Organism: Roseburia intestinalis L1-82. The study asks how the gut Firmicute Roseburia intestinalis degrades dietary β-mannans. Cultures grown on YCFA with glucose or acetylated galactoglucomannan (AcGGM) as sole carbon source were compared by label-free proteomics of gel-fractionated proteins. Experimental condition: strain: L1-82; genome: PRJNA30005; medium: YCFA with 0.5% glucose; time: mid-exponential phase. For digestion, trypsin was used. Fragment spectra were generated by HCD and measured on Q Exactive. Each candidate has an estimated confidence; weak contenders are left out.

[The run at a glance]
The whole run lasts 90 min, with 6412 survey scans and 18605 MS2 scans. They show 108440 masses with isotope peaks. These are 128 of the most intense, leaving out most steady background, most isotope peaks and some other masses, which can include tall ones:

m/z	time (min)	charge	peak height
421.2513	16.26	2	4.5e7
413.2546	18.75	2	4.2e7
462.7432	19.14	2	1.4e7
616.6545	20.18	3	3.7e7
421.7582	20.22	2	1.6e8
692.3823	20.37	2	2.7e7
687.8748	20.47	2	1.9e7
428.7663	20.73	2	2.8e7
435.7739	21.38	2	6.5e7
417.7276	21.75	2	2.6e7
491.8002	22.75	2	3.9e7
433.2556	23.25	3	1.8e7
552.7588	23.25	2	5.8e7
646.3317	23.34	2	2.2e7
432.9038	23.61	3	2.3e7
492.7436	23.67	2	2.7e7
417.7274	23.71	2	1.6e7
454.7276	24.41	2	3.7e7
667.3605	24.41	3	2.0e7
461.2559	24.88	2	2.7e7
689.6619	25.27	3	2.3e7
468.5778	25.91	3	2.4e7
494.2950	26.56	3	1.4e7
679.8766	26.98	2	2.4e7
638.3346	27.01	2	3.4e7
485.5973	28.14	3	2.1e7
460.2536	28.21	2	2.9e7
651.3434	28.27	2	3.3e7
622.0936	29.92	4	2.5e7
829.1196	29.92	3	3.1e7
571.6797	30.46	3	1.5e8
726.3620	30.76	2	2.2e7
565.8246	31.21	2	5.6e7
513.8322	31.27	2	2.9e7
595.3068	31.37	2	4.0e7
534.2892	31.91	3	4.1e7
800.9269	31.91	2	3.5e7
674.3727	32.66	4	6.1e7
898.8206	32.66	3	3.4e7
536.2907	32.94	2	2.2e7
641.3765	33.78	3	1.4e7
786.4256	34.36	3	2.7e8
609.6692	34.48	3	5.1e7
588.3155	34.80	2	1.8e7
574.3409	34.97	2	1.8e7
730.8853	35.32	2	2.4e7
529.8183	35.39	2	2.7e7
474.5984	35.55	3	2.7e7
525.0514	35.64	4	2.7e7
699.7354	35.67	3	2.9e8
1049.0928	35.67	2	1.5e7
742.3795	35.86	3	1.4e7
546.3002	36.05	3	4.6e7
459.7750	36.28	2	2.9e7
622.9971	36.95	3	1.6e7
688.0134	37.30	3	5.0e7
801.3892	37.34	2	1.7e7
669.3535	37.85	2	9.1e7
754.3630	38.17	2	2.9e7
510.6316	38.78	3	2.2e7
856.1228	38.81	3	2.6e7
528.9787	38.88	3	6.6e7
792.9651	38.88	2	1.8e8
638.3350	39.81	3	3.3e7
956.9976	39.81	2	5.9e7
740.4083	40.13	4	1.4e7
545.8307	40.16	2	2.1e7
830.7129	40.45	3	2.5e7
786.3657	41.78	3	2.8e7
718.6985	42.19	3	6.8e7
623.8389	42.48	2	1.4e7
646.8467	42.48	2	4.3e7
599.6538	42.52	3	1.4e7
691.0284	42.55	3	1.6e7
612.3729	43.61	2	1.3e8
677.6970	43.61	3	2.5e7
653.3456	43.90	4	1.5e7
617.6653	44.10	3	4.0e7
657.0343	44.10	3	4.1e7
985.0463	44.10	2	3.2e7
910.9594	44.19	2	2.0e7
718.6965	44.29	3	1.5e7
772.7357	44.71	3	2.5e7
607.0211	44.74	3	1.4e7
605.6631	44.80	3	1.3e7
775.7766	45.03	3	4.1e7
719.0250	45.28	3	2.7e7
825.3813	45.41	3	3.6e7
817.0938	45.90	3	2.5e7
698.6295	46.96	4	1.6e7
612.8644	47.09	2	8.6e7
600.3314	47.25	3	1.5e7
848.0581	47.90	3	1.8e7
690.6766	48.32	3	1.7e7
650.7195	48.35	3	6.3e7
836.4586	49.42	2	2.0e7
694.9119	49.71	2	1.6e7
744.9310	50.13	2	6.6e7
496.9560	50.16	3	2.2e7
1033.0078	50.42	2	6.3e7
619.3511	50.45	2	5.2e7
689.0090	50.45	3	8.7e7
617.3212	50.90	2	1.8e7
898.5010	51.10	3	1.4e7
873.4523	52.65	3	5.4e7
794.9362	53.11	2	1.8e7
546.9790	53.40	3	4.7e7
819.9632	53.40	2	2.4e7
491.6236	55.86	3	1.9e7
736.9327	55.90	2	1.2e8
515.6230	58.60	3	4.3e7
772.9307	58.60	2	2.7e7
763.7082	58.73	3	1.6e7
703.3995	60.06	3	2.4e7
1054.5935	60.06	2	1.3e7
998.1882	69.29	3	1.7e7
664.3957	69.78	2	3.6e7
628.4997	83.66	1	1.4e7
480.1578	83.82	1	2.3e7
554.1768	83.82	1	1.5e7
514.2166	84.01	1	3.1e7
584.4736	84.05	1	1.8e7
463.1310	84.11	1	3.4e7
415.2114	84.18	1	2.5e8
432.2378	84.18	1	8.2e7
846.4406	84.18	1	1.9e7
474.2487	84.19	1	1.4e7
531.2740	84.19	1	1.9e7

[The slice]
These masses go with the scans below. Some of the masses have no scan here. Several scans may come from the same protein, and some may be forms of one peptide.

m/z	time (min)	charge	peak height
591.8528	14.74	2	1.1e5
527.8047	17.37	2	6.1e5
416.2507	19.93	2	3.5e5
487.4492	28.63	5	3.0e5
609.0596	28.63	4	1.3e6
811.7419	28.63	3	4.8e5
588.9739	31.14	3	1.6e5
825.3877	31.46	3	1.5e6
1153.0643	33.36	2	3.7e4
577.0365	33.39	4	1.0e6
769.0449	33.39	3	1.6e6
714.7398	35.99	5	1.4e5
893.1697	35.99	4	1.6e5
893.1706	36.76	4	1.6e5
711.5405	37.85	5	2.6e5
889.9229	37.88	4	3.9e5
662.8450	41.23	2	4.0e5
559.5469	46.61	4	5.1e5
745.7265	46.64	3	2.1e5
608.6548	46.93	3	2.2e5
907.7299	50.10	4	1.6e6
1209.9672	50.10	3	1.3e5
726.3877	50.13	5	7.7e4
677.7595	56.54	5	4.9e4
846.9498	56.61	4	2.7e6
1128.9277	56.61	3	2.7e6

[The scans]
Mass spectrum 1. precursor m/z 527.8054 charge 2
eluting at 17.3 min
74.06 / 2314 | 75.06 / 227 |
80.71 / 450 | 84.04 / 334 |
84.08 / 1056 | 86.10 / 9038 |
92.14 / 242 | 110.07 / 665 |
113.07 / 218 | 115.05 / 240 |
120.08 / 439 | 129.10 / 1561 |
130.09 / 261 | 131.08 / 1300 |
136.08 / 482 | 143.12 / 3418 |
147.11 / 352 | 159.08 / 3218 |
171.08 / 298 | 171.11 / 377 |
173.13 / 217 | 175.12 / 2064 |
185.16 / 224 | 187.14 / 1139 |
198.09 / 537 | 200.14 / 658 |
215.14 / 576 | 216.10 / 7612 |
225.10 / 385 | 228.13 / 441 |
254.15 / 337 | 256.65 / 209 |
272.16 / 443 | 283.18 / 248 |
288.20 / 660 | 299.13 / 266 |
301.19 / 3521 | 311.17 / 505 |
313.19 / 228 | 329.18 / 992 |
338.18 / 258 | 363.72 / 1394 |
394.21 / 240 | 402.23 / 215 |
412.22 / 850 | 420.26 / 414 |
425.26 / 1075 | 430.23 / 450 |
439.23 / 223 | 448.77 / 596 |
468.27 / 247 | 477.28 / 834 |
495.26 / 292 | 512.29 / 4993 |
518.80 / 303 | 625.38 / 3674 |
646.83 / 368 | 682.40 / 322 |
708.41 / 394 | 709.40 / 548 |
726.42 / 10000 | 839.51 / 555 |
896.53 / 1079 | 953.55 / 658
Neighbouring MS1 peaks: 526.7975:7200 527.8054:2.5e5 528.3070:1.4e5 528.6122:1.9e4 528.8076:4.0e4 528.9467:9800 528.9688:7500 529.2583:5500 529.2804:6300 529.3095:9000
Marked peaks: 175.12 -> y1, 288.20 -> y2, 425.26 -> y3, 512.29 -> y4, 625.38 -> y5, 313.19 -> y5++, 726.42 -> y6, 363.72 -> y6++, 839.51 -> y7, 420.26 -> y7++, 896.53 -> y8, 448.77 -> y8++, 953.55 -> y9, 477.28 -> y9++, 159.08 -> b2, 216.10 -> b3, 329.18 -> b4, 430.23 -> b5, 495.26 -> y4-NH3, 708.41 -> y6-H2O, 709.40 -> y6-NH3, 468.27 -> y9-H2O++, 198.09 -> b3-H2O, 311.17 -> b4-H2O, 412.22 -> b5-H2O, 74.06 -> a1, 131.08 -> a2, 301.19 -> a4, 402.23 -> a5, 518.80 -> prec-H2O++, 115.05 -> int(GG), 143.12 -> int(GI-CO), 171.11 -> int(GI), 187.14 -> int(IT-CO), 215.14 -> int(IT), 225.10 -> int(SH), 228.13 -> int(GGI), 254.15 -> int(GIT-H2O), 272.16 -> int(GIT), 338.18 -> int(ISH), 439.23 -> int(TISH), 86.10 -> immonium L/I, 110.07 -> immonium H
Candidate peptides:
1. TGGITISHLR (99%)
From: Pyruvate:ferredoxin oxidoreductase (nifJ, C7GD83)

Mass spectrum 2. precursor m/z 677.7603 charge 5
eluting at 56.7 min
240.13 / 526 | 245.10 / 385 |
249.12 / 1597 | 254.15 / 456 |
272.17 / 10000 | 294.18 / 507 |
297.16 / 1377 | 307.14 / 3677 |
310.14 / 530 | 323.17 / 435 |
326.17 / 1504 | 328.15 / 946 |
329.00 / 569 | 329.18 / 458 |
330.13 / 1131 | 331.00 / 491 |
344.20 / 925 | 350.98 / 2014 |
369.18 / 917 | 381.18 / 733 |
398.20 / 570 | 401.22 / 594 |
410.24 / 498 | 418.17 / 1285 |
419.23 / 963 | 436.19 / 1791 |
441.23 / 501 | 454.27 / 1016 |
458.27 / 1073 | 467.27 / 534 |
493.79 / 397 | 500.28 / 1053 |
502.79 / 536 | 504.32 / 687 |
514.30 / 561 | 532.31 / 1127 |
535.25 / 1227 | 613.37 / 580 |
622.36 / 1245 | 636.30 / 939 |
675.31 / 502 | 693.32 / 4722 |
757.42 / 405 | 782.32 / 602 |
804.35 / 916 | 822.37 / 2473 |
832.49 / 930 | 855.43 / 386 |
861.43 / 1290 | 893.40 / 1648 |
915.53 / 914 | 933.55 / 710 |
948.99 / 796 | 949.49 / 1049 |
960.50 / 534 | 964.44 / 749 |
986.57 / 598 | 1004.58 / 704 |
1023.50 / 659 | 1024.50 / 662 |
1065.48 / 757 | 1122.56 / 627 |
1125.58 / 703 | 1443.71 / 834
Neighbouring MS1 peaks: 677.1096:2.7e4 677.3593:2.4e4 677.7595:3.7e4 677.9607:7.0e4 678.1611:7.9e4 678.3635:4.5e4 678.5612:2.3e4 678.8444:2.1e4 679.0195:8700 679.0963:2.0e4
Marked peaks: 307.14 -> y2, 436.19 -> y3, 535.25 -> y4, 636.30 -> y5, 693.32 -> y6, 822.37 -> y7, 893.40 -> y8, 964.44 -> y9, 1065.48 -> y10, 1443.71 -> y14, 948.99 -> y18++, 249.12 -> b2, 419.23 -> b4, 532.31 -> b5, 861.43 -> b8, 960.50 -> b9, 418.17 -> y3-H2O, 310.14 -> y5-NH3++, 675.31 -> y6-H2O, 804.35 -> y7-H2O, 344.20 -> b3-H2O, 401.22 -> b4-H2O, 514.30 -> b5-H2O, 613.37 -> b6-H2O, 504.32 -> a5, 326.17 -> int(PEV), 329.18 -> int(TNL), 330.13 -> int(VDD), 454.27 -> int(PEVK), 622.36 -> int(PEVKPA), 949.49 -> y18++ isotope
Candidate peptides:
1. FTIGIVDDVTNLSLPEVKPAPITAAEGTVEC(cam)K (99%)
From: Pyruvate:ferredoxin oxidoreductase (nifJ, C7GD83)

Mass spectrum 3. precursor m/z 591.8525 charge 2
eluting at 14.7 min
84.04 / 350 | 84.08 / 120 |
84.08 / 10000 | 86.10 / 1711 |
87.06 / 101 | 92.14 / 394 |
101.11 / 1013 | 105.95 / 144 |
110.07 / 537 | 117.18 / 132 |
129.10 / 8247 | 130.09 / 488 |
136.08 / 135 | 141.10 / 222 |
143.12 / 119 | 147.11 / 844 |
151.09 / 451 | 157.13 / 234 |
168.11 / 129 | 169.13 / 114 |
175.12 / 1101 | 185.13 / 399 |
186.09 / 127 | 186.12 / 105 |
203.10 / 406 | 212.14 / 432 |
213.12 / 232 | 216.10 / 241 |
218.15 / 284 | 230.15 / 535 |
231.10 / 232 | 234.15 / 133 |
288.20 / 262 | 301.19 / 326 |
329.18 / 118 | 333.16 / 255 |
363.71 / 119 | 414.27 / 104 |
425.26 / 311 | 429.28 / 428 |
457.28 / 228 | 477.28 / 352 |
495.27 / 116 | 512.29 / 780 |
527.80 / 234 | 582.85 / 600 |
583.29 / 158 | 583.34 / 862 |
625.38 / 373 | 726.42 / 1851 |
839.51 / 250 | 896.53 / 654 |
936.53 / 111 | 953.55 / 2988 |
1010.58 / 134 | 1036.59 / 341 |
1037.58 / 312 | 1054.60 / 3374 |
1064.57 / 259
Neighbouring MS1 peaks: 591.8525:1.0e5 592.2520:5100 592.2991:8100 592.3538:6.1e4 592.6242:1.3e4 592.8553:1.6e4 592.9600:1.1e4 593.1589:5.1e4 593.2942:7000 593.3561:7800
Relative to scan 1, this peptide measures about 128.09 Da heavier. Recurring here: scan 1's y4, y5, y6, y6++, y7, y8, y9 and y9++. Shifted by that mass: that scan's b4 to 457.28 (b5 here).
Marked peaks: 175.12 -> y1, 288.20 -> y2, 425.26 -> y3, 512.29 -> y4, 625.38 -> y5, 726.42 -> y6, 363.71 -> y6++, 839.51 -> y7, 896.53 -> y8, 953.55 -> y9, 477.28 -> y9++, 1054.60 -> y10, 527.80 -> y10++, 230.15 -> b2, 457.28 -> b5, 495.27 -> y4-NH3, 936.53 -> y9-NH3, 1036.59 -> y10-H2O, 1037.58 -> y10-NH3, 212.14 -> b2-H2O, 213.12 -> b2-NH3, 101.11 -> a1, 429.28 -> a5, 582.85 -> prec-H2O++, 583.34 -> prec-NH3++, 216.10 -> int(TGG), 329.18 -> int(TGGI), 84.08 -> immonium K-NH3, 86.10 -> immonium L/I, 110.07 -> immonium H
Candidate peptides:
1. KTGGITISHLR (99%)
From: Pyruvate:ferredoxin oxidoreductase (nifJ, C7GD83)

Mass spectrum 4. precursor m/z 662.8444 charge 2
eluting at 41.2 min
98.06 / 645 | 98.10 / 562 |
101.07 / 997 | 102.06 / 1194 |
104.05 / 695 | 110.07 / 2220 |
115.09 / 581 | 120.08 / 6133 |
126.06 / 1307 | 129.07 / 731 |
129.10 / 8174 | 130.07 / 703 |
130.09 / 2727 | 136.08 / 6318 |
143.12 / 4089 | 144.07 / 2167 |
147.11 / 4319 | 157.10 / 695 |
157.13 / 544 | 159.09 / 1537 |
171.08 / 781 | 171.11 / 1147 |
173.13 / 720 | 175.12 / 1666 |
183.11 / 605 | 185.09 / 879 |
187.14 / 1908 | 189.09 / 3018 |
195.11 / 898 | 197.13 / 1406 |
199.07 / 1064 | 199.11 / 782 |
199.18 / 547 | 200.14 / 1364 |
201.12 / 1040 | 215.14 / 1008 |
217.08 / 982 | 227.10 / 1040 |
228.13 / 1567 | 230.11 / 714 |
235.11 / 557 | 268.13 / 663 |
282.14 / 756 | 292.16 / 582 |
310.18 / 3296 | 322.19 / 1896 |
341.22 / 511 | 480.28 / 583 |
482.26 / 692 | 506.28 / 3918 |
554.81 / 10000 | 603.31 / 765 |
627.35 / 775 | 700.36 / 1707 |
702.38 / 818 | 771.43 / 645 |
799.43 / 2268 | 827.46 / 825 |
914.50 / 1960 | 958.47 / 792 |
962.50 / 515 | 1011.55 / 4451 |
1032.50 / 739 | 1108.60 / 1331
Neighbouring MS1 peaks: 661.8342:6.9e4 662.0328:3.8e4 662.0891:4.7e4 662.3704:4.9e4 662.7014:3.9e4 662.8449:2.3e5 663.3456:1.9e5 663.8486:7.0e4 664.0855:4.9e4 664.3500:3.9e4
Marked peaks: 147.11 -> y1, 310.18 -> y2, 480.28 -> y4, 627.35 -> y5, 827.46 -> y7, 914.50 -> y8, 1011.55 -> y9, 506.28 -> y9++, 1108.60 -> y10, 554.81 -> y10++, 217.08 -> b2, 129.10 -> y1-H2O, 130.09 -> y1-NH3, 292.16 -> y2-H2O, 199.07 -> b2-H2O, 189.09 -> a2, 143.12 -> int(AV-CO), 157.10 -> int(PS-CO), 171.11 -> int(AV), 173.13 -> int(SL-CO), 183.11 -> int(SL-H2O), 185.09 -> int(PS), 195.11 -> int(PP), 199.11 -> int(TP), 201.12 -> int(SL), 282.14 -> int(PPS), 482.26 -> int(PPSSL), 603.31 -> int(PSSLFA), 120.08 -> immonium F, 136.08 -> immonium Y
Candidate peptides:
1. DTPPSSLFAVYK (99%)
From: Pyruvate:ferredoxin oxidoreductase (nifJ, C7GD83)

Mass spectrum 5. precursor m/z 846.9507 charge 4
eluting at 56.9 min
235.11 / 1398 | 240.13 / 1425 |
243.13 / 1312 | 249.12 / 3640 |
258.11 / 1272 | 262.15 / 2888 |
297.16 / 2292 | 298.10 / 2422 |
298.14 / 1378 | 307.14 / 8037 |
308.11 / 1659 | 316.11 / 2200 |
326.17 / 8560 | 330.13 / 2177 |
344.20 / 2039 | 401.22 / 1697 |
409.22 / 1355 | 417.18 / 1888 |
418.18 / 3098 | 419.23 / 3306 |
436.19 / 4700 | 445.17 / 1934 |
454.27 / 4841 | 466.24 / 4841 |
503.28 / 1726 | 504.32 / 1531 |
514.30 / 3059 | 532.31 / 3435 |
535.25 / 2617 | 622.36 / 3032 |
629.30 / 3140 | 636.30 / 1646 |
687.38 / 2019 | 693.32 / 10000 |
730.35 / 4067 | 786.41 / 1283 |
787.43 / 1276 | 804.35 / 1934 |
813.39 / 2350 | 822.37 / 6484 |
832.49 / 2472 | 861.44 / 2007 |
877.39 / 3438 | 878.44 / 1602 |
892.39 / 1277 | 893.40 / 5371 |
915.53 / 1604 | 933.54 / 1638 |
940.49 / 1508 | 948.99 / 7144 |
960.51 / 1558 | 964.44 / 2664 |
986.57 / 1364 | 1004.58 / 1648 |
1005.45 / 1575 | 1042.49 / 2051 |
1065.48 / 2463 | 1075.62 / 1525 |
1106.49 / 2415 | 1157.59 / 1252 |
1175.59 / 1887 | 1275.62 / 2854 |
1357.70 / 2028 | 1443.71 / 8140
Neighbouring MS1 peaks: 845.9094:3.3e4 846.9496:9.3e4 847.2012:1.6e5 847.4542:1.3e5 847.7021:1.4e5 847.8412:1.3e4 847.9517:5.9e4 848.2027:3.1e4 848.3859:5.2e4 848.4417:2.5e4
Same neutral mass as scan 2, in a different charge state and at about the same time. Shared peaks include scan 2's y5, y6, y7, y8, y9, y10, y14 and y18++.
Marked peaks: 307.14 -> y2, 436.19 -> y3, 535.25 -> y4, 636.30 -> y5, 693.32 -> y6, 822.37 -> y7, 893.40 -> y8, 964.44 -> y9, 1065.48 -> y10, 1275.62 -> y12, 1443.71 -> y14, 786.41 -> y15++, 948.99 -> y18++, 249.12 -> b2, 419.23 -> b4, 532.31 -> b5, 861.44 -> b8, 960.51 -> b9, 1175.59 -> b11, 418.18 -> y3-H2O, 804.35 -> y7-H2O, 629.30 -> y12-H2O++, 344.20 -> b3-H2O, 401.22 -> b4-H2O, 514.30 -> b5-H2O, 1157.59 -> b11-H2O, 1357.70 -> b13-H2O, 504.32 -> a5, 258.11 -> int(AEG), 326.17 -> int(PEV), 330.13 -> int(VDD), 454.27 -> int(PEVK), 622.36 -> int(PEVKPA)
Candidate peptides:
1. FTIGIVDDVTNLSLPEVKPAPITAAEGTVEC(cam)K (99%)
From: Pyruvate:ferredoxin oxidoreductase (nifJ, C7GD83)

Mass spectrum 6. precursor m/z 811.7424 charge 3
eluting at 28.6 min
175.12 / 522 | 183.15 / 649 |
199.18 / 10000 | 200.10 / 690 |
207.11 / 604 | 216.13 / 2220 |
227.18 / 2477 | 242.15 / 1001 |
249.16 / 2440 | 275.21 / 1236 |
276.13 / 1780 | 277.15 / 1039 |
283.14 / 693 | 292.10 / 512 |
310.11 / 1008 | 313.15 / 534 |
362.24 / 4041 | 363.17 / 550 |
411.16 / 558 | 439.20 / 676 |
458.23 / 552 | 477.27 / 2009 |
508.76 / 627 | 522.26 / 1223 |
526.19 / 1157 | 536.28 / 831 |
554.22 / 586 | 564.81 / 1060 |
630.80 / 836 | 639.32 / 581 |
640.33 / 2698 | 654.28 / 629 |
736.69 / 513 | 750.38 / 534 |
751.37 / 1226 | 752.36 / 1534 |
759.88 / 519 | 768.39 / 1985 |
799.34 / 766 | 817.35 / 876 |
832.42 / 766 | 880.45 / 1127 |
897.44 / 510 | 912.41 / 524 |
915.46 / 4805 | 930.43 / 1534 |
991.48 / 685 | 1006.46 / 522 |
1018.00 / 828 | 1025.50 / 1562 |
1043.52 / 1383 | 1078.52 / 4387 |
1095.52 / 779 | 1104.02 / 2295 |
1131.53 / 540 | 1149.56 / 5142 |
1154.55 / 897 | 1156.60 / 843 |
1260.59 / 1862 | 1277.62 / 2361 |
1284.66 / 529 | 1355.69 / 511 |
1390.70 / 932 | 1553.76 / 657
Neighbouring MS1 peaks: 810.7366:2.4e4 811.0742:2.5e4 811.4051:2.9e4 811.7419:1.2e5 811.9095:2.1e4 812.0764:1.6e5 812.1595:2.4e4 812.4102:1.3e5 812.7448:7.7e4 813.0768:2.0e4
Marked peaks: 275.21 -> y2, 362.24 -> y3, 477.27 -> y4, 640.33 -> y5, 768.39 -> y6, 915.46 -> y7, 458.23 -> y7++, 1078.52 -> y8, 1149.56 -> y9, 1277.62 -> y10, 639.32 -> y10++, 1390.70 -> y11, 1553.76 -> y12, 1018.00 -> y16++, 1104.02 -> y18++, 227.18 -> b2, 536.28 -> b5, 752.36 -> b7, 880.45 -> b8, 1043.52 -> b9, 522.26 -> b9++, 1156.60 -> b10, 1284.66 -> b11, 1355.69 -> b12, 759.88 -> b13++, 897.44 -> b15++, 750.38 -> y6-H2O, 751.37 -> y6-NH3, 1260.59 -> y10-NH3, 630.80 -> y10-NH3++, 1095.52 -> y18-NH3++, 1025.50 -> b9-H2O, 199.18 -> a2, 200.10 -> int(QA), 216.13 -> int(SK), 242.15 -> int(IQ), 249.16 -> int(YI-CO), 276.13 -> int(FQ), 277.15 -> int(YI), 310.11 -> int(GDH), 363.17 -> int(QAY), 411.16 -> int(GDHT), 439.20 -> int(YFQ), 554.22 -> int(FQYD)
Candidate peptides:
1. IIGDHTDKYIQAYFQYDSKK (99%)
From: Pyruvate:ferredoxin oxidoreductase (nifJ, C7GD83)

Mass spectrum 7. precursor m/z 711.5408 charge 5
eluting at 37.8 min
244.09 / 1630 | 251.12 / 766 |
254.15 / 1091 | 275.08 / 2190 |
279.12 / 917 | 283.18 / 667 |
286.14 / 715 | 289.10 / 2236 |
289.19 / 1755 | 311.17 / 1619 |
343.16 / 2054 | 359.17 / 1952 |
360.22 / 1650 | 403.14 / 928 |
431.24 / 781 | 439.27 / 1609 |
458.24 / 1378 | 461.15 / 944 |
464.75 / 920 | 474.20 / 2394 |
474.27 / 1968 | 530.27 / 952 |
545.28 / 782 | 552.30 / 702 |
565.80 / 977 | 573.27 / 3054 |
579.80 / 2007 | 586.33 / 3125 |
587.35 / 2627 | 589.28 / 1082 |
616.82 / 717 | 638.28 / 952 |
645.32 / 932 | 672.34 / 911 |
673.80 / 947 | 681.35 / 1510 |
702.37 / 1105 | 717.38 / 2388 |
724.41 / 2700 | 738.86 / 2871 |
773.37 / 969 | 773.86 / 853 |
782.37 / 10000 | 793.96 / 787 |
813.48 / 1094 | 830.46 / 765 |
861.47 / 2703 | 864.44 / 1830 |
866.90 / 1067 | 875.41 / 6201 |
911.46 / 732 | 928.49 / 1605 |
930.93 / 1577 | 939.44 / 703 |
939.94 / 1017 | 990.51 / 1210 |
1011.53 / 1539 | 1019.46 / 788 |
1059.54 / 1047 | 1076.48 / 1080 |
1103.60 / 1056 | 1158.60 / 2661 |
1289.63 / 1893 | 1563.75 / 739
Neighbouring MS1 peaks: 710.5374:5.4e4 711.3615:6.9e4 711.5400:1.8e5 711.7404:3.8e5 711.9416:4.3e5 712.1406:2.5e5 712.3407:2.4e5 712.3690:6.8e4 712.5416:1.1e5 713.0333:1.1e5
Marked peaks: 289.19 -> y3, 360.22 -> y4, 474.27 -> y5, 587.35 -> y6, 724.41 -> y7, 861.47 -> y8, 431.24 -> y8++, 990.51 -> y9, 1103.60 -> y10, 552.30 -> y10++, 616.82 -> y11++, 681.35 -> y12++, 738.86 -> y13++, 1563.75 -> y14, 782.37 -> y14++, 875.41 -> y15++, 939.44 -> y16++, 1019.46 -> y17++, 1076.48 -> y18++, 359.17 -> b3, 474.20 -> b4, 573.27 -> b5, 1011.53 -> b10, 1158.60 -> b11, 579.80 -> b11++, 1289.63 -> b12, 645.32 -> b12++, 672.34 -> y12-H2O++, 773.37 -> y14-H2O++, 773.86 -> y14-NH3++, 866.90 -> y15-NH3++, 930.93 -> y16-NH3++, 545.28 -> a5, 244.09 -> int(QD), 251.12 -> int(FM-CO), 275.08 -> int(NC(cam)), 279.12 -> int(FM), 283.18 -> int(KPG), 289.10 -> int(C(cam)Q), 311.17 -> int(PGGV), 343.16 -> int(VQD), 403.14 -> int(NC(cam)Q), 458.24 -> int(PGGVF), 461.15 -> int(SDEE), 589.28 -> int(PGGVFM), 939.94 -> y16++ isotope
Candidate peptides:
1. MVQDVKPGGVFMINC(cam)QWSDEELEHHLNAAAK (99%)
From: Pyruvate:ferredoxin oxidoreductase (nifJ, C7GD83)

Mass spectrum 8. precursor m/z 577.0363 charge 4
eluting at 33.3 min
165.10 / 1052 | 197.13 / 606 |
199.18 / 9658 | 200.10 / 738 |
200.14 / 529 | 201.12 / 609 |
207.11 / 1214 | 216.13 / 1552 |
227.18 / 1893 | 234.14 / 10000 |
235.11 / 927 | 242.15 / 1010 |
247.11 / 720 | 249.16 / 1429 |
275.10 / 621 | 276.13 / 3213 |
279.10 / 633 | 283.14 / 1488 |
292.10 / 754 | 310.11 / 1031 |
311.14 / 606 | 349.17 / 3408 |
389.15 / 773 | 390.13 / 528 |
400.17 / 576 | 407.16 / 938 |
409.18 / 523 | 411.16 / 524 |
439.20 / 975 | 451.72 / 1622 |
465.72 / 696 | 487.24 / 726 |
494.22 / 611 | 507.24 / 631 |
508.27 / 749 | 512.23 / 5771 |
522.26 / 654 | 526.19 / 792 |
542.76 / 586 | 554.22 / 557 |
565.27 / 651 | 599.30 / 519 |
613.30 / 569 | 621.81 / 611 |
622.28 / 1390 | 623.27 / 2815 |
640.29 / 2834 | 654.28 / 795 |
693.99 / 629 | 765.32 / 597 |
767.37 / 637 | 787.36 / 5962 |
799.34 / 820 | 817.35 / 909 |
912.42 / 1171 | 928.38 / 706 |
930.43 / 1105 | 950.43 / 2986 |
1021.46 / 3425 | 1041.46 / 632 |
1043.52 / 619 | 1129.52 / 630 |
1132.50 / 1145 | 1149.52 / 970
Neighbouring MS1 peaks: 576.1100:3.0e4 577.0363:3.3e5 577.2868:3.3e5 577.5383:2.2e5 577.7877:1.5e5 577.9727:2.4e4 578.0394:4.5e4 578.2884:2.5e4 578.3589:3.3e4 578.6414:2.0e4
Compared with scan 6, this peptide measures about 128.09 Da lighter. Recurring here: scan 6's b2, b9 and b9++. Shifted by that mass: that scan's y3 to 234.14 (y2 here), y4 to 349.17 (y3 here), y5 to 512.23 (y4 here), y6 to 640.29 (y5 here), y7 to 787.36 (y6 here).
Marked peaks: 234.14 -> y2, 349.17 -> y3, 512.23 -> y4, 640.29 -> y5, 787.36 -> y6, 950.43 -> y7, 1021.46 -> y8, 1149.52 -> y9, 227.18 -> b2, 1043.52 -> b9, 522.26 -> b9++, 216.13 -> y2-H2O, 494.22 -> y4-H2O, 622.28 -> y5-H2O, 623.27 -> y5-NH3, 1132.50 -> y9-NH3, 199.18 -> a2, 200.10 -> int(QA), 207.11 -> int(AY-CO), 235.11 -> int(AY), 242.15 -> int(IQ), 276.13 -> int(FQ), 279.10 -> int(YD), 283.14 -> int(YF-CO), 310.11 -> int(GDH), 311.14 -> int(YF), 407.16 -> int(QYD), 411.16 -> int(GDHT), 439.20 -> int(YFQ), 554.22 -> int(FQYD)
Candidate peptides:
1. IIGDHTDKYIQAYFQYDSK (99%)
From: Pyruvate:ferredoxin oxidoreductase (nifJ, C7GD83)

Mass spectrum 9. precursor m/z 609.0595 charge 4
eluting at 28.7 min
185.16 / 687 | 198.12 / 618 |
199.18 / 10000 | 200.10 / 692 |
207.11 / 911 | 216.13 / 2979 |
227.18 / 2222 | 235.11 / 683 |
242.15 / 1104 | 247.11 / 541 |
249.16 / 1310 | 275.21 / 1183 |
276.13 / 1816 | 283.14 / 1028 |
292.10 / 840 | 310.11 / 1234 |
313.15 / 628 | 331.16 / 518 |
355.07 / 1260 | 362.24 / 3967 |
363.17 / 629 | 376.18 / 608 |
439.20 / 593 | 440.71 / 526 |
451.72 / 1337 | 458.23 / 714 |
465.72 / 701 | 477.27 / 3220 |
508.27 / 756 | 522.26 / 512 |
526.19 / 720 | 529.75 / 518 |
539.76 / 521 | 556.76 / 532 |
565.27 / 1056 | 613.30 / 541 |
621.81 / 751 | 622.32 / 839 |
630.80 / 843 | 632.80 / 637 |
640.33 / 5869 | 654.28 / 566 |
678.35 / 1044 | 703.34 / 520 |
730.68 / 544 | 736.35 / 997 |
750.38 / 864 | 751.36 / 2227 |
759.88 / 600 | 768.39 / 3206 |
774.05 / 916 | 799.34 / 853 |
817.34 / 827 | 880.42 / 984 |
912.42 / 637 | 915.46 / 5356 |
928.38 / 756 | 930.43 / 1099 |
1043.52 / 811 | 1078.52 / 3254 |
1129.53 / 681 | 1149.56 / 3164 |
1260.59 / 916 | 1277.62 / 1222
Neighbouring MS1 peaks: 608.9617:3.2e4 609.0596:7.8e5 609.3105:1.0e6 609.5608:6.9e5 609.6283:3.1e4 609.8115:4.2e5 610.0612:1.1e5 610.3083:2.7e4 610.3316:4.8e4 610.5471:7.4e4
Same neutral mass as scan 6, at another charge and at about the same time. The peaks in common include scan 6's y4, y5, y6, y7, y7++, y8, y9 and y10.
Marked peaks: 275.21 -> y2, 362.24 -> y3, 477.27 -> y4, 640.33 -> y5, 768.39 -> y6, 915.46 -> y7, 458.23 -> y7++, 1078.52 -> y8, 539.76 -> y8++, 1149.56 -> y9, 1277.62 -> y10, 736.35 -> y18+++, 774.05 -> y19+++, 227.18 -> b2, 1043.52 -> b9, 522.26 -> b9++, 678.35 -> b12++, 759.88 -> b13++, 622.32 -> y5-H2O, 750.38 -> y6-H2O, 751.36 -> y6-NH3, 376.18 -> y6-NH3++, 1260.59 -> y10-NH3, 630.80 -> y10-NH3++, 199.18 -> a2, 198.12 -> int(SK-H2O), 200.10 -> int(QA), 207.11 -> int(AY-CO), 216.13 -> int(SK), 235.11 -> int(AY), 242.15 -> int(IQ), 276.13 -> int(FQ), 310.11 -> int(GDH), 313.15 -> int(DSK-H2O), 331.16 -> int(DSK), 363.17 -> int(QAY), 439.20 -> int(YFQ)
Candidate peptides:
1. IIGDHTDKYIQAYFQYDSKK (99%)
From: Pyruvate:ferredoxin oxidoreductase (nifJ, C7GD83)

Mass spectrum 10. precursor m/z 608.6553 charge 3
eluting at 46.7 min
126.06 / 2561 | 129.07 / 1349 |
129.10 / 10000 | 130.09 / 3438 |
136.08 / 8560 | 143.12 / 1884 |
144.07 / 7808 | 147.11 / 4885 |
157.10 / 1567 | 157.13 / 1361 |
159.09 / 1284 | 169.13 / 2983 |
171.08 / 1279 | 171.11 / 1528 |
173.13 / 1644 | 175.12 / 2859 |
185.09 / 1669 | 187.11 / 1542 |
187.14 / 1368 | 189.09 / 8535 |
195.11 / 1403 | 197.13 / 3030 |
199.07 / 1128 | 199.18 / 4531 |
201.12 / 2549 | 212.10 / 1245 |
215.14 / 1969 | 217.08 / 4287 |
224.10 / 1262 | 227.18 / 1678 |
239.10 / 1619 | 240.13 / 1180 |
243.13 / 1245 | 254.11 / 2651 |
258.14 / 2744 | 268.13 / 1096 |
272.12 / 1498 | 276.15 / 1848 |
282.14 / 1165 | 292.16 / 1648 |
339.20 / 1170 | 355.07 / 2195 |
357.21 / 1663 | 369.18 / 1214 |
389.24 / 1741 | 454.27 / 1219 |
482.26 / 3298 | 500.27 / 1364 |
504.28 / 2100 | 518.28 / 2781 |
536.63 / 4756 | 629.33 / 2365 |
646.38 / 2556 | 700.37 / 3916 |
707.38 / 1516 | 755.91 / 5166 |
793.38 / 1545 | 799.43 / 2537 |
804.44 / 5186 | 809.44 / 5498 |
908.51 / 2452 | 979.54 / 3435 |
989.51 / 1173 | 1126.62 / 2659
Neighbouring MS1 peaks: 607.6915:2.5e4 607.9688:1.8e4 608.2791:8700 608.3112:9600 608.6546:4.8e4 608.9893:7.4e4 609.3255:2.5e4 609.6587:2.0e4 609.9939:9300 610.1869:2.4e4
Relative to scan 4, the neutral mass is about 499.27 Da heavier. The peaks in common include scan 4's b2 and y1. Shifted by that mass, divided by the ion's charge: scan 4's y2 to 809.44 (y6 here), y4 to 979.54 (y8 here), y5 to 1126.62 (y9 here), y9++ to 755.91 (y13++ here), y10++ to 804.44 (y14++ here).
Marked peaks: 147.11 -> y1, 276.15 -> y2, 389.24 -> y3, 518.28 -> y4, 646.38 -> y5, 809.44 -> y6, 908.51 -> y7, 979.54 -> y8, 1126.62 -> y9, 707.38 -> y12++, 755.91 -> y13++, 504.28 -> y13+++, 804.44 -> y14++, 536.63 -> y14+++, 217.08 -> b2, 129.10 -> y1-H2O, 130.09 -> y1-NH3, 258.14 -> y2-H2O, 500.27 -> y4-H2O, 199.07 -> b2-H2O, 189.09 -> a2, 143.12 -> int(AV-CO), 157.10 -> int(PS-CO), 171.11 -> int(AV), 173.13 -> int(SL-CO), 185.09 -> int(PS), 195.11 -> int(PP), 201.12 -> int(SL), 215.14 -> int(EL-CO), 243.13 -> int(EL), 254.11 -> int(PSS-H2O), 272.12 -> int(PSS), 282.14 -> int(PPS), 292.16 -> int(YK), 369.18 -> int(PPSS), 482.26 -> int(PPSSL), 629.33 -> int(PPSSLF), 136.08 -> immonium Y
Candidate peptides:
1. DTPPSSLFAVYKELEK (99%)
From: Pyruvate:ferredoxin oxidoreductase (nifJ, C7GD83)

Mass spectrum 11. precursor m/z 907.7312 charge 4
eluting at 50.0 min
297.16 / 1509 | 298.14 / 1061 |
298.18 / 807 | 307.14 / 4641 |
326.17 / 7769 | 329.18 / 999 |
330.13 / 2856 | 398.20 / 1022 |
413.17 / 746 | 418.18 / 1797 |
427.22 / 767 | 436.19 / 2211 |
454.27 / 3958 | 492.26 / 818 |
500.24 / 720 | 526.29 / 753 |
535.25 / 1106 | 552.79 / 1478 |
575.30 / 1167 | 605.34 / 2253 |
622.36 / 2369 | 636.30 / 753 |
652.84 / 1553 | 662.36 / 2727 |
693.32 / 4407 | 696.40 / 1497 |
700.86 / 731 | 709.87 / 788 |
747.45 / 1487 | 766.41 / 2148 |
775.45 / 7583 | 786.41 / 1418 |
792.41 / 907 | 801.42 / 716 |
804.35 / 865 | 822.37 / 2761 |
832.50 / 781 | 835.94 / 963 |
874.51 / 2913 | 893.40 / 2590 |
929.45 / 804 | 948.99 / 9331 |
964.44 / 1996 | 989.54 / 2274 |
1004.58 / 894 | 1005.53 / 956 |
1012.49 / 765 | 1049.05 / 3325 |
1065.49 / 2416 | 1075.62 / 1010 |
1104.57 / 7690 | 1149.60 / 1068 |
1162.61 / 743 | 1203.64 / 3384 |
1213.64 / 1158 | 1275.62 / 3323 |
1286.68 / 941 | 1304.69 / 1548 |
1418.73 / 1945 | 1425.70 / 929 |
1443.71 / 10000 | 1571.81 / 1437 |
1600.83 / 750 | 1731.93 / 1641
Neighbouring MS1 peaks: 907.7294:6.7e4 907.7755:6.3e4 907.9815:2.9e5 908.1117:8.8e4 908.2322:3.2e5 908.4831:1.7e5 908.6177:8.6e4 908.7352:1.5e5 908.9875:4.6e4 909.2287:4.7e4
Compared with scan 5, this peptide measures about 243.12 Da heavier. Recurring here: that scan's y7, y8, y9, y10, y12, y14, y15++ and y18++. Moved by the same mass: that scan's b2 to 492.26 (b4 here), b4 to 662.36 (b6 here), b5 to 775.45 (b7 here), b8 to 1104.57 (b10 here), b9 to 1203.64 (b11 here).
Marked peaks: 307.14 -> y2, 436.19 -> y3, 535.25 -> y4, 636.30 -> y5, 693.32 -> y6, 822.37 -> y7, 893.40 -> y8, 964.44 -> y9, 1065.49 -> y10, 1275.62 -> y12, 1443.71 -> y14, 1571.81 -> y15, 786.41 -> y15++, 835.94 -> y16++, 948.99 -> y18++, 1005.53 -> y19++, 1049.05 -> y20++, 1162.61 -> y22++, 492.26 -> b4, 605.34 -> b5, 662.36 -> b6, 775.45 -> b7, 874.51 -> b8, 989.54 -> b9, 1104.57 -> b10, 552.79 -> b10++, 1203.64 -> b11, 1304.69 -> b12, 652.84 -> b12++, 1418.73 -> b13, 709.87 -> b13++, 766.41 -> b14++, 1731.93 -> b16, 418.18 -> y3-H2O, 804.35 -> y7-H2O, 1425.70 -> y14-H2O, 1286.68 -> b12-H2O, 700.86 -> b13-H2O++, 1600.83 -> b15-H2O, 801.42 -> b15-NH3++, 747.45 -> a7, 298.18 -> int(SLP), 326.17 -> int(PEV), 329.18 -> int(TNL), 330.13 -> int(VDD), 427.22 -> int(SLPE), 454.27 -> int(PEVK), 622.36 -> int(PEVKPA)
Candidate peptides:
1. SRFTIGIVDDVTNLSLPEVKPAPITAAEGTVEC(cam)K (99%)
From: Pyruvate:ferredoxin oxidoreductase (nifJ, C7GD83)

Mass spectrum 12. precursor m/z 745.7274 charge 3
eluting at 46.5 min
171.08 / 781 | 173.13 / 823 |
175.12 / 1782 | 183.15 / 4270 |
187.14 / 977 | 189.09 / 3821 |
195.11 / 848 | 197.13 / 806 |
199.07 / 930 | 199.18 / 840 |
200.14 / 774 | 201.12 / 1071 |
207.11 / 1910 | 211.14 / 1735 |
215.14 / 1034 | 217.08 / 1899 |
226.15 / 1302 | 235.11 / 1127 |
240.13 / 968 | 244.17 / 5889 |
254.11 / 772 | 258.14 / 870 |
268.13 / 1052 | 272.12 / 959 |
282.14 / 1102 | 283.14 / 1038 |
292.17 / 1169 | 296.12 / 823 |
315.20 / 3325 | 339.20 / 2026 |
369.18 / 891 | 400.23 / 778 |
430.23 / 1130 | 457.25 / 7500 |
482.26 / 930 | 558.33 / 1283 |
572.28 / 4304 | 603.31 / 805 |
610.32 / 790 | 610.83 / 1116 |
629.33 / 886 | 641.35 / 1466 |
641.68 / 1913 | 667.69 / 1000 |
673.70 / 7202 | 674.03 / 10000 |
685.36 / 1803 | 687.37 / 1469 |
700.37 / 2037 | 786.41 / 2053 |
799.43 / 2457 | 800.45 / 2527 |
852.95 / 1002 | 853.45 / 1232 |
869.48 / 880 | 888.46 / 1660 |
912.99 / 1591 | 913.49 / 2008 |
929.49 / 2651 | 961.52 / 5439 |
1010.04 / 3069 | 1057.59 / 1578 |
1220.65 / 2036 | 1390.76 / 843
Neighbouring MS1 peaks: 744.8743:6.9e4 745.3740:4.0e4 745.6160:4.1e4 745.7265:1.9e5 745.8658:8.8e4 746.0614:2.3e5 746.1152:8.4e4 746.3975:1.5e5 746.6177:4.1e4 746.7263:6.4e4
Compared with scan 10, this peptide measures about 411.22 Da heavier. Shared peaks include scan 10's b2. Moved by the same mass: scan 10's y1 to 558.33 (y5 here), y2 to 687.37 (y6 here), y3 to 800.45 (y7 here), y4 to 929.49 (y8 here), y5 to 1057.59 (y9 here).
Marked peaks: 244.17 -> y2, 315.20 -> y3, 430.23 -> y4, 558.33 -> y5, 687.37 -> y6, 800.45 -> y7, 929.49 -> y8, 1057.59 -> y9, 1220.65 -> y10, 610.83 -> y10++, 1390.76 -> y12, 869.48 -> y15++, 912.99 -> y16++, 961.52 -> y17++, 641.35 -> y17+++, 1010.04 -> y18++, 673.70 -> y18+++, 217.08 -> b2, 226.15 -> y2-H2O, 199.07 -> b2-H2O, 296.12 -> b3-H2O, 189.09 -> a2, 254.11 -> int(PSS-H2O), 272.12 -> int(PSS), 282.14 -> int(PPS), 369.18 -> int(PPSS), 482.26 -> int(PPSSL), 603.31 -> int(PSSLFA), 629.33 -> int(PPSSLF), 641.68 -> y17+++ isotope, 674.03 -> y18+++ isotope, 913.49 -> y16++ isotope
Candidate peptides:
1. DTPPSSLFAVYKELEKDAPK (99%)
From: Pyruvate:ferredoxin oxidoreductase (nifJ, C7GD83)

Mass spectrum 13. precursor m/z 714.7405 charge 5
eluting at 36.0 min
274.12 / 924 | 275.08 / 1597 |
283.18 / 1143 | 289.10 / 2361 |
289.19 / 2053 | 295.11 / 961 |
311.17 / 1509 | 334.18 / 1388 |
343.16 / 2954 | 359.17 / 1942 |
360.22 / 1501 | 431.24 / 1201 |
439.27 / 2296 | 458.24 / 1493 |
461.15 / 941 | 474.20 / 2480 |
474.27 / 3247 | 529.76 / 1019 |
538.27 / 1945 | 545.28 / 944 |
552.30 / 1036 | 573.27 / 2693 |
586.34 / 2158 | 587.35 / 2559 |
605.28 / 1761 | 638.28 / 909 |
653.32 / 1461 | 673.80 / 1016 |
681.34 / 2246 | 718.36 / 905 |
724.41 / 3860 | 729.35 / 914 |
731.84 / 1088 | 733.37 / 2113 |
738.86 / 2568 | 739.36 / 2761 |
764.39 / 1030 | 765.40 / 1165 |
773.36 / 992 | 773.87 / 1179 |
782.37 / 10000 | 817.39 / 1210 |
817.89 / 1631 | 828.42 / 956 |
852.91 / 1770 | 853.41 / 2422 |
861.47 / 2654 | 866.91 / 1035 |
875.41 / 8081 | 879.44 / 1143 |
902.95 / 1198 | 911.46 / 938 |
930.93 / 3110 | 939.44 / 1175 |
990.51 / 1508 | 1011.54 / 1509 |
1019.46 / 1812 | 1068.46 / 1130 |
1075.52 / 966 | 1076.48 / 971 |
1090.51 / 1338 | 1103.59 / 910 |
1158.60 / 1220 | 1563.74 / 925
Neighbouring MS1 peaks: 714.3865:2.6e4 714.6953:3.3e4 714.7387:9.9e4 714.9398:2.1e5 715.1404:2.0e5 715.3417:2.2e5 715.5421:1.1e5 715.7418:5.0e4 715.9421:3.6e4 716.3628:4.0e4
Relative to scan 7, the neutral mass is about 16.00 Da heavier. Shared peaks include scan 7's y12++, y13++, y14, y14++, y15++, y16++, y17++ and y18++. Moved by the same mass, divided by the ion's charge: scan 7's b12++ to 653.32.
Marked peaks: 289.19 -> y3, 360.22 -> y4, 474.27 -> y5, 587.35 -> y6, 724.41 -> y7, 861.47 -> y8, 431.24 -> y8++, 990.51 -> y9, 1103.59 -> y10, 552.30 -> y10++, 681.34 -> y12++, 738.86 -> y13++, 1563.74 -> y14, 782.37 -> y14++, 875.41 -> y15++, 939.44 -> y16++, 1019.46 -> y17++, 1076.48 -> y18++, 359.17 -> b3, 474.20 -> b4, 573.27 -> b5, 1011.54 -> b10, 1158.60 -> b11, 653.32 -> b12++, 773.36 -> y14-H2O++, 930.93 -> y16-NH3++, 545.28 -> a5, 275.08 -> int(NC(cam)), 283.18 -> int(KPG), 289.10 -> int(C(cam)Q), 295.11 -> int(FM(ox)), 311.17 -> int(PGGV), 343.16 -> int(VQD), 458.24 -> int(PGGVF), 461.15 -> int(SDEE), 605.28 -> int(PGGVFM(ox)), 739.36 -> y13++ isotope, 773.87 -> y14-H2O++ isotope
Candidate peptides:
1. MVQDVKPGGVFM(ox)INC(cam)QWSDEELEHHLNAAAK (99%)
From: Pyruvate:ferredoxin oxidoreductase (nifJ, C7GD83)

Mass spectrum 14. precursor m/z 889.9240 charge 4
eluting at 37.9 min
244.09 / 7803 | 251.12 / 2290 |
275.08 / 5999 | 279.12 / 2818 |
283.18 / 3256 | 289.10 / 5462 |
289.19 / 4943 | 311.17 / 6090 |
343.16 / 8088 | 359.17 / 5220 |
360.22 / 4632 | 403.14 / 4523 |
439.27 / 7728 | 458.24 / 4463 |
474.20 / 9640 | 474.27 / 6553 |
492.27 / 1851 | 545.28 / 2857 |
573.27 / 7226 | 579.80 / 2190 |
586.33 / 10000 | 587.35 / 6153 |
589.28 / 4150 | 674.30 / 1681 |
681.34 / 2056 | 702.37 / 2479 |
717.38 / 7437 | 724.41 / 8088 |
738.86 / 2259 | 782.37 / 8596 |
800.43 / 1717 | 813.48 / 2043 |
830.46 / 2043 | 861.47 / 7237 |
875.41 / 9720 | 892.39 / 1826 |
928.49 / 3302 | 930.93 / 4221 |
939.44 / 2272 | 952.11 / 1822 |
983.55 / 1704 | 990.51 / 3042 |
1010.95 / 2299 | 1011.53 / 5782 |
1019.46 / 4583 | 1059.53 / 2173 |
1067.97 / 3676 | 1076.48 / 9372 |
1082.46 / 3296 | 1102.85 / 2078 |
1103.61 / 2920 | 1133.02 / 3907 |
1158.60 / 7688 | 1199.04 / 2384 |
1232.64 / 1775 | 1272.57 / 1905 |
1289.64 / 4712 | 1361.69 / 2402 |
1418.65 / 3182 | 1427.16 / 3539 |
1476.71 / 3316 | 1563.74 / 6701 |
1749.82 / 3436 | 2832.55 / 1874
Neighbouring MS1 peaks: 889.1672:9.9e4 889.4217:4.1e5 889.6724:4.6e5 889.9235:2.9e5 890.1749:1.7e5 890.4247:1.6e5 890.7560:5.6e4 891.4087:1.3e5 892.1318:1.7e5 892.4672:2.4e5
Marked peaks: 289.19 -> y3, 360.22 -> y4, 474.27 -> y5, 587.35 -> y6, 724.41 -> y7, 861.47 -> y8, 990.51 -> y9, 1232.64 -> y11, 1361.69 -> y12, 681.34 -> y12++, 1476.71 -> y13, 738.86 -> y13++, 1563.74 -> y14, 782.37 -> y14++, 1749.82 -> y15, 875.41 -> y15++, 939.44 -> y16++, 1019.46 -> y17++, 1076.48 -> y18++, 1133.02 -> y19++, 1427.16 -> y25++, 359.17 -> b3, 474.20 -> b4, 573.27 -> b5, 1011.53 -> b10, 1158.60 -> b11, 579.80 -> b11++, 1289.64 -> b12, 930.93 -> y16-NH3++, 1010.95 -> y17-NH3++, 1067.97 -> y18-NH3++, 1418.65 -> y25-NH3++, 545.28 -> a5, 244.09 -> int(QD), 251.12 -> int(FM-CO), 275.08 -> int(NC(cam)), 279.12 -> int(FM), 283.18 -> int(KPG), 289.10 -> int(C(cam)Q), 311.17 -> int(PGGV), 343.16 -> int(VQD), 403.14 -> int(NC(cam)Q), 458.24 -> int(PGGVF), 589.28 -> int(PGGVFM)
Candidate peptides:
1. MVQDVKPGGVFMINC(cam)QWSDEELEHHLNAAAK via the M+3 peak (98%)
From: Pyruvate:ferredoxin oxidoreductase (nifJ, C7GD83)

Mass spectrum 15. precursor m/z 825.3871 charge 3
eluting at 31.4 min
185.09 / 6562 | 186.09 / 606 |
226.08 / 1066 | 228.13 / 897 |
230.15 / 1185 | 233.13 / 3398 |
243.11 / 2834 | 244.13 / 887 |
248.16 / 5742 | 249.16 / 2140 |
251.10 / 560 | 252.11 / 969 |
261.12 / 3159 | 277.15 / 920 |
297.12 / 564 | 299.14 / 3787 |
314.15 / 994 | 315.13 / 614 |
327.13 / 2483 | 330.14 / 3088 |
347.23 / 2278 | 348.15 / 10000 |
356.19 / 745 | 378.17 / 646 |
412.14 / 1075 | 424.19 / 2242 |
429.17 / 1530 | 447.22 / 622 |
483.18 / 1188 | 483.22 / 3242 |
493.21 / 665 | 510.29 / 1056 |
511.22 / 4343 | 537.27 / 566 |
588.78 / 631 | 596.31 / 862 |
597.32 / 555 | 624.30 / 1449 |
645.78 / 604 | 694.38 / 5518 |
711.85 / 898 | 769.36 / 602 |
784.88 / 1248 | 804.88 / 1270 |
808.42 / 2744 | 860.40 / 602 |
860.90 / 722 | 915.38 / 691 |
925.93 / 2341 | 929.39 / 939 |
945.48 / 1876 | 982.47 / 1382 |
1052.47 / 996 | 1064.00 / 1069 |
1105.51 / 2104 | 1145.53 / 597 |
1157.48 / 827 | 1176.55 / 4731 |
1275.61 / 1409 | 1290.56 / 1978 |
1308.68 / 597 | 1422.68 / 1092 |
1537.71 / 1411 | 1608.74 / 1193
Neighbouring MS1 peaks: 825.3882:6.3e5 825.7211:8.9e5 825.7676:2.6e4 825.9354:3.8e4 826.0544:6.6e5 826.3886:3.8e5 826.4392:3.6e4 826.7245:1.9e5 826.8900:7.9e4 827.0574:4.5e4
Marked peaks: 248.16 -> y2, 347.23 -> y3, 510.29 -> y4, 597.32 -> y5, 694.38 -> y6, 808.42 -> y7, 945.48 -> y8, 1105.51 -> y9, 1176.55 -> y10, 588.78 -> y10++, 1275.61 -> y11, 1422.68 -> y12, 711.85 -> y12++, 1537.71 -> y13, 769.36 -> y13++, 1608.74 -> y14, 804.88 -> y14++, 925.93 -> y16++, 982.47 -> y17++, 1064.00 -> y18++, 1145.53 -> y19++, 185.09 -> b2, 348.15 -> b3, 511.22 -> b4, 624.30 -> b5, 1052.47 -> b9, 230.15 -> y2-H2O, 860.40 -> y15-NH3++, 330.14 -> b3-H2O, 493.21 -> b4-H2O, 483.22 -> a4, 596.31 -> a5, 228.13 -> int(IN), 233.13 -> int(PY-CO), 243.11 -> int(NQ), 249.16 -> int(YI-CO), 251.10 -> int(SY), 252.11 -> int(HN), 261.12 -> int(PY), 277.15 -> int(YI), 299.14 -> int(YY-CO), 314.15 -> int(NQA), 315.13 -> int(QAD), 327.13 -> int(YY), 356.19 -> int(INQ), 412.14 -> int(C(cam)HN), 424.19 -> int(PYY), 429.17 -> int(NQAD), 447.22 -> int(PSYV), 483.18 -> int(AC(cam)HN), 537.27 -> int(PYYI), 860.90 -> y15-NH3++ isotope
Candidate peptides:
1. SPYYINQADFVAC(cam)HNPSYVTK (99%)
From: Pyruvate:ferredoxin oxidoreductase (nifJ, C7GD83)

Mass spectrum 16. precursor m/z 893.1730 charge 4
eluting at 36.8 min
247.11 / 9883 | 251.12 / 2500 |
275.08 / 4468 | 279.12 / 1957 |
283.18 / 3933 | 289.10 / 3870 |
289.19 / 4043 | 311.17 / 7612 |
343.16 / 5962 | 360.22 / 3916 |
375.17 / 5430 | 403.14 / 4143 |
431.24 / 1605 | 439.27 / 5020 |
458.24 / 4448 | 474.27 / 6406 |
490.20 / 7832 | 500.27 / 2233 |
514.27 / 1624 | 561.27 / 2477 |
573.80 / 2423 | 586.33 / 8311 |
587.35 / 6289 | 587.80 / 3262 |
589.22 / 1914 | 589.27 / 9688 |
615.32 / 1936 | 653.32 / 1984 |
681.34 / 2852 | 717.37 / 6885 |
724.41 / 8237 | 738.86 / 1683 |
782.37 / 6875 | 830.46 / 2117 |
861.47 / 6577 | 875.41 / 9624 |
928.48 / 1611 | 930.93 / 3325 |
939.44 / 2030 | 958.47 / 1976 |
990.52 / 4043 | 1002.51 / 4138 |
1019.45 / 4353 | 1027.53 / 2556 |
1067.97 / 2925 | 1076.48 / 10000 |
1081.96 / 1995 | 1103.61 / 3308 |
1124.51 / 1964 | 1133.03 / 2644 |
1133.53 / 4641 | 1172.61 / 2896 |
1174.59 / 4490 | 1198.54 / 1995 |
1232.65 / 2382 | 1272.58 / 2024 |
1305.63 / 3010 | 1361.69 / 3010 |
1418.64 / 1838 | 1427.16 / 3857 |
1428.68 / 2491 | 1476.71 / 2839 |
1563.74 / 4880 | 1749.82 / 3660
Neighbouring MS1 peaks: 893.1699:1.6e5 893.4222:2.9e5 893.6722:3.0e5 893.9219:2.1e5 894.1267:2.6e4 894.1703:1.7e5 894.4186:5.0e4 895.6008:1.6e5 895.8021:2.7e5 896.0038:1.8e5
The same neutral mass as scan 13, in a different charge state. A modification may sit on another residue here, which would move the fragments between the two sites. The peaks in common include that scan's y12++, y13++, y14, y14++, y15++, y16++, y17++ and y18++.
Marked peaks: 289.19 -> y3, 360.22 -> y4, 474.27 -> y5, 587.35 -> y6, 724.41 -> y7, 861.47 -> y8, 431.24 -> y8++, 990.52 -> y9, 1232.65 -> y11, 1361.69 -> y12, 681.34 -> y12++, 1476.71 -> y13, 738.86 -> y13++, 1563.74 -> y14, 782.37 -> y14++, 1749.82 -> y15, 875.41 -> y15++, 939.44 -> y16++, 1019.45 -> y17++, 1076.48 -> y18++, 1133.03 -> y19++, 1198.54 -> y20++, 1427.16 -> y25++, 247.11 -> b2, 375.17 -> b3, 490.20 -> b4, 589.27 -> b5, 1027.53 -> b10, 514.27 -> b10++, 1174.59 -> b11, 587.80 -> b11++, 1305.63 -> b12, 653.32 -> b12++, 930.93 -> y16-NH3++, 1067.97 -> y18-NH3++, 1124.51 -> y19-NH3++, 1418.64 -> y25-NH3++, 311.17 -> b3-CH4SO, 561.27 -> a5, 251.12 -> int(FM-CO), 275.08 -> int(NC(cam)), 279.12 -> int(FM), 283.18 -> int(KPG), 289.10 -> int(C(cam)Q), 343.16 -> int(VQD), 403.14 -> int(NC(cam)Q), 458.24 -> int(PGGVF), 589.22 -> int(NC(cam)QW), 1133.53 -> y19++ isotope
Candidate peptides:
1. M(ox)VQDVKPGGVFMINC(cam)QWSDEELEHHLNAAAK (99%)
From: Pyruvate:ferredoxin oxidoreductase (nifJ, C7GD83)

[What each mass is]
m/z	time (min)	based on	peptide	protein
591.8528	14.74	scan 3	KTGGITISHLR	nifJ
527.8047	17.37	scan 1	TGGITISHLR	nifJ
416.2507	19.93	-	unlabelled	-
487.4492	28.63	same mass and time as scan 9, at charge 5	IIGDHTDKYIQAYFQYDSKK	nifJ
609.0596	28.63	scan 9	IIGDHTDKYIQAYFQYDSKK	nifJ
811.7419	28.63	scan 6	IIGDHTDKYIQAYFQYDSKK	nifJ
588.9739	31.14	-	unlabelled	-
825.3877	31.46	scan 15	SPYYINQADFVAC(cam)HNPSYVTK	nifJ
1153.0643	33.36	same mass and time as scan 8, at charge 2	IIGDHTDKYIQAYFQYDSK	nifJ
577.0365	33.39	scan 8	IIGDHTDKYIQAYFQYDSK	nifJ
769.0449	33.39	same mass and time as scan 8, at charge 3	IIGDHTDKYIQAYFQYDSK	nifJ
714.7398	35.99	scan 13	MVQDVKPGGVFM(ox)INC(cam)QWSDEELEHHLNAAAK	nifJ
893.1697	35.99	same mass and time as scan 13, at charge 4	MVQDVKPGGVFM(ox)INC(cam)QWSDEELEHHLNAAAK	nifJ
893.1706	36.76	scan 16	M(ox)VQDVKPGGVFMINC(cam)QWSDEELEHHLNAAAK	nifJ
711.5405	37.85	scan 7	MVQDVKPGGVFMINC(cam)QWSDEELEHHLNAAAK	nifJ
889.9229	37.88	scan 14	MVQDVKPGGVFMINC(cam)QWSDEELEHHLNAAAK via the M+3 peak	nifJ
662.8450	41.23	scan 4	DTPPSSLFAVYK	nifJ
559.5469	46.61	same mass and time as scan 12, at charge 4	DTPPSSLFAVYKELEKDAPK	nifJ
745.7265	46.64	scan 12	DTPPSSLFAVYKELEKDAPK	nifJ
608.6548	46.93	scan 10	DTPPSSLFAVYKELEK	nifJ
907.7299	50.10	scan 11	SRFTIGIVDDVTNLSLPEVKPAPITAAEGTVEC(cam)K	nifJ
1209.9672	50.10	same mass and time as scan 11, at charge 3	SRFTIGIVDDVTNLSLPEVKPAPITAAEGTVEC(cam)K	nifJ
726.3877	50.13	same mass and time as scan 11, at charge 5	SRFTIGIVDDVTNLSLPEVKPAPITAAEGTVEC(cam)K	nifJ
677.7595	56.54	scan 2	FTIGIVDDVTNLSLPEVKPAPITAAEGTVEC(cam)K	nifJ
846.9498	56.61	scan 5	FTIGIVDDVTNLSLPEVKPAPITAAEGTVEC(cam)K	nifJ
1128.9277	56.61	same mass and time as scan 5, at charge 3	FTIGIVDDVTNLSLPEVKPAPITAAEGTVEC(cam)K	nifJ

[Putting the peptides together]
- Scans 1, 2, 3, 4, 5, 6, 7, 8, 9, 10, 11, 12, 13, 14, 15 and 16: 11 peptides of Pyruvate:ferredoxin oxidoreductase (nifJ, C7GD83). These scans cover residues 369-422, 441-470, 478-498 and 502-532 of its 1181 residues.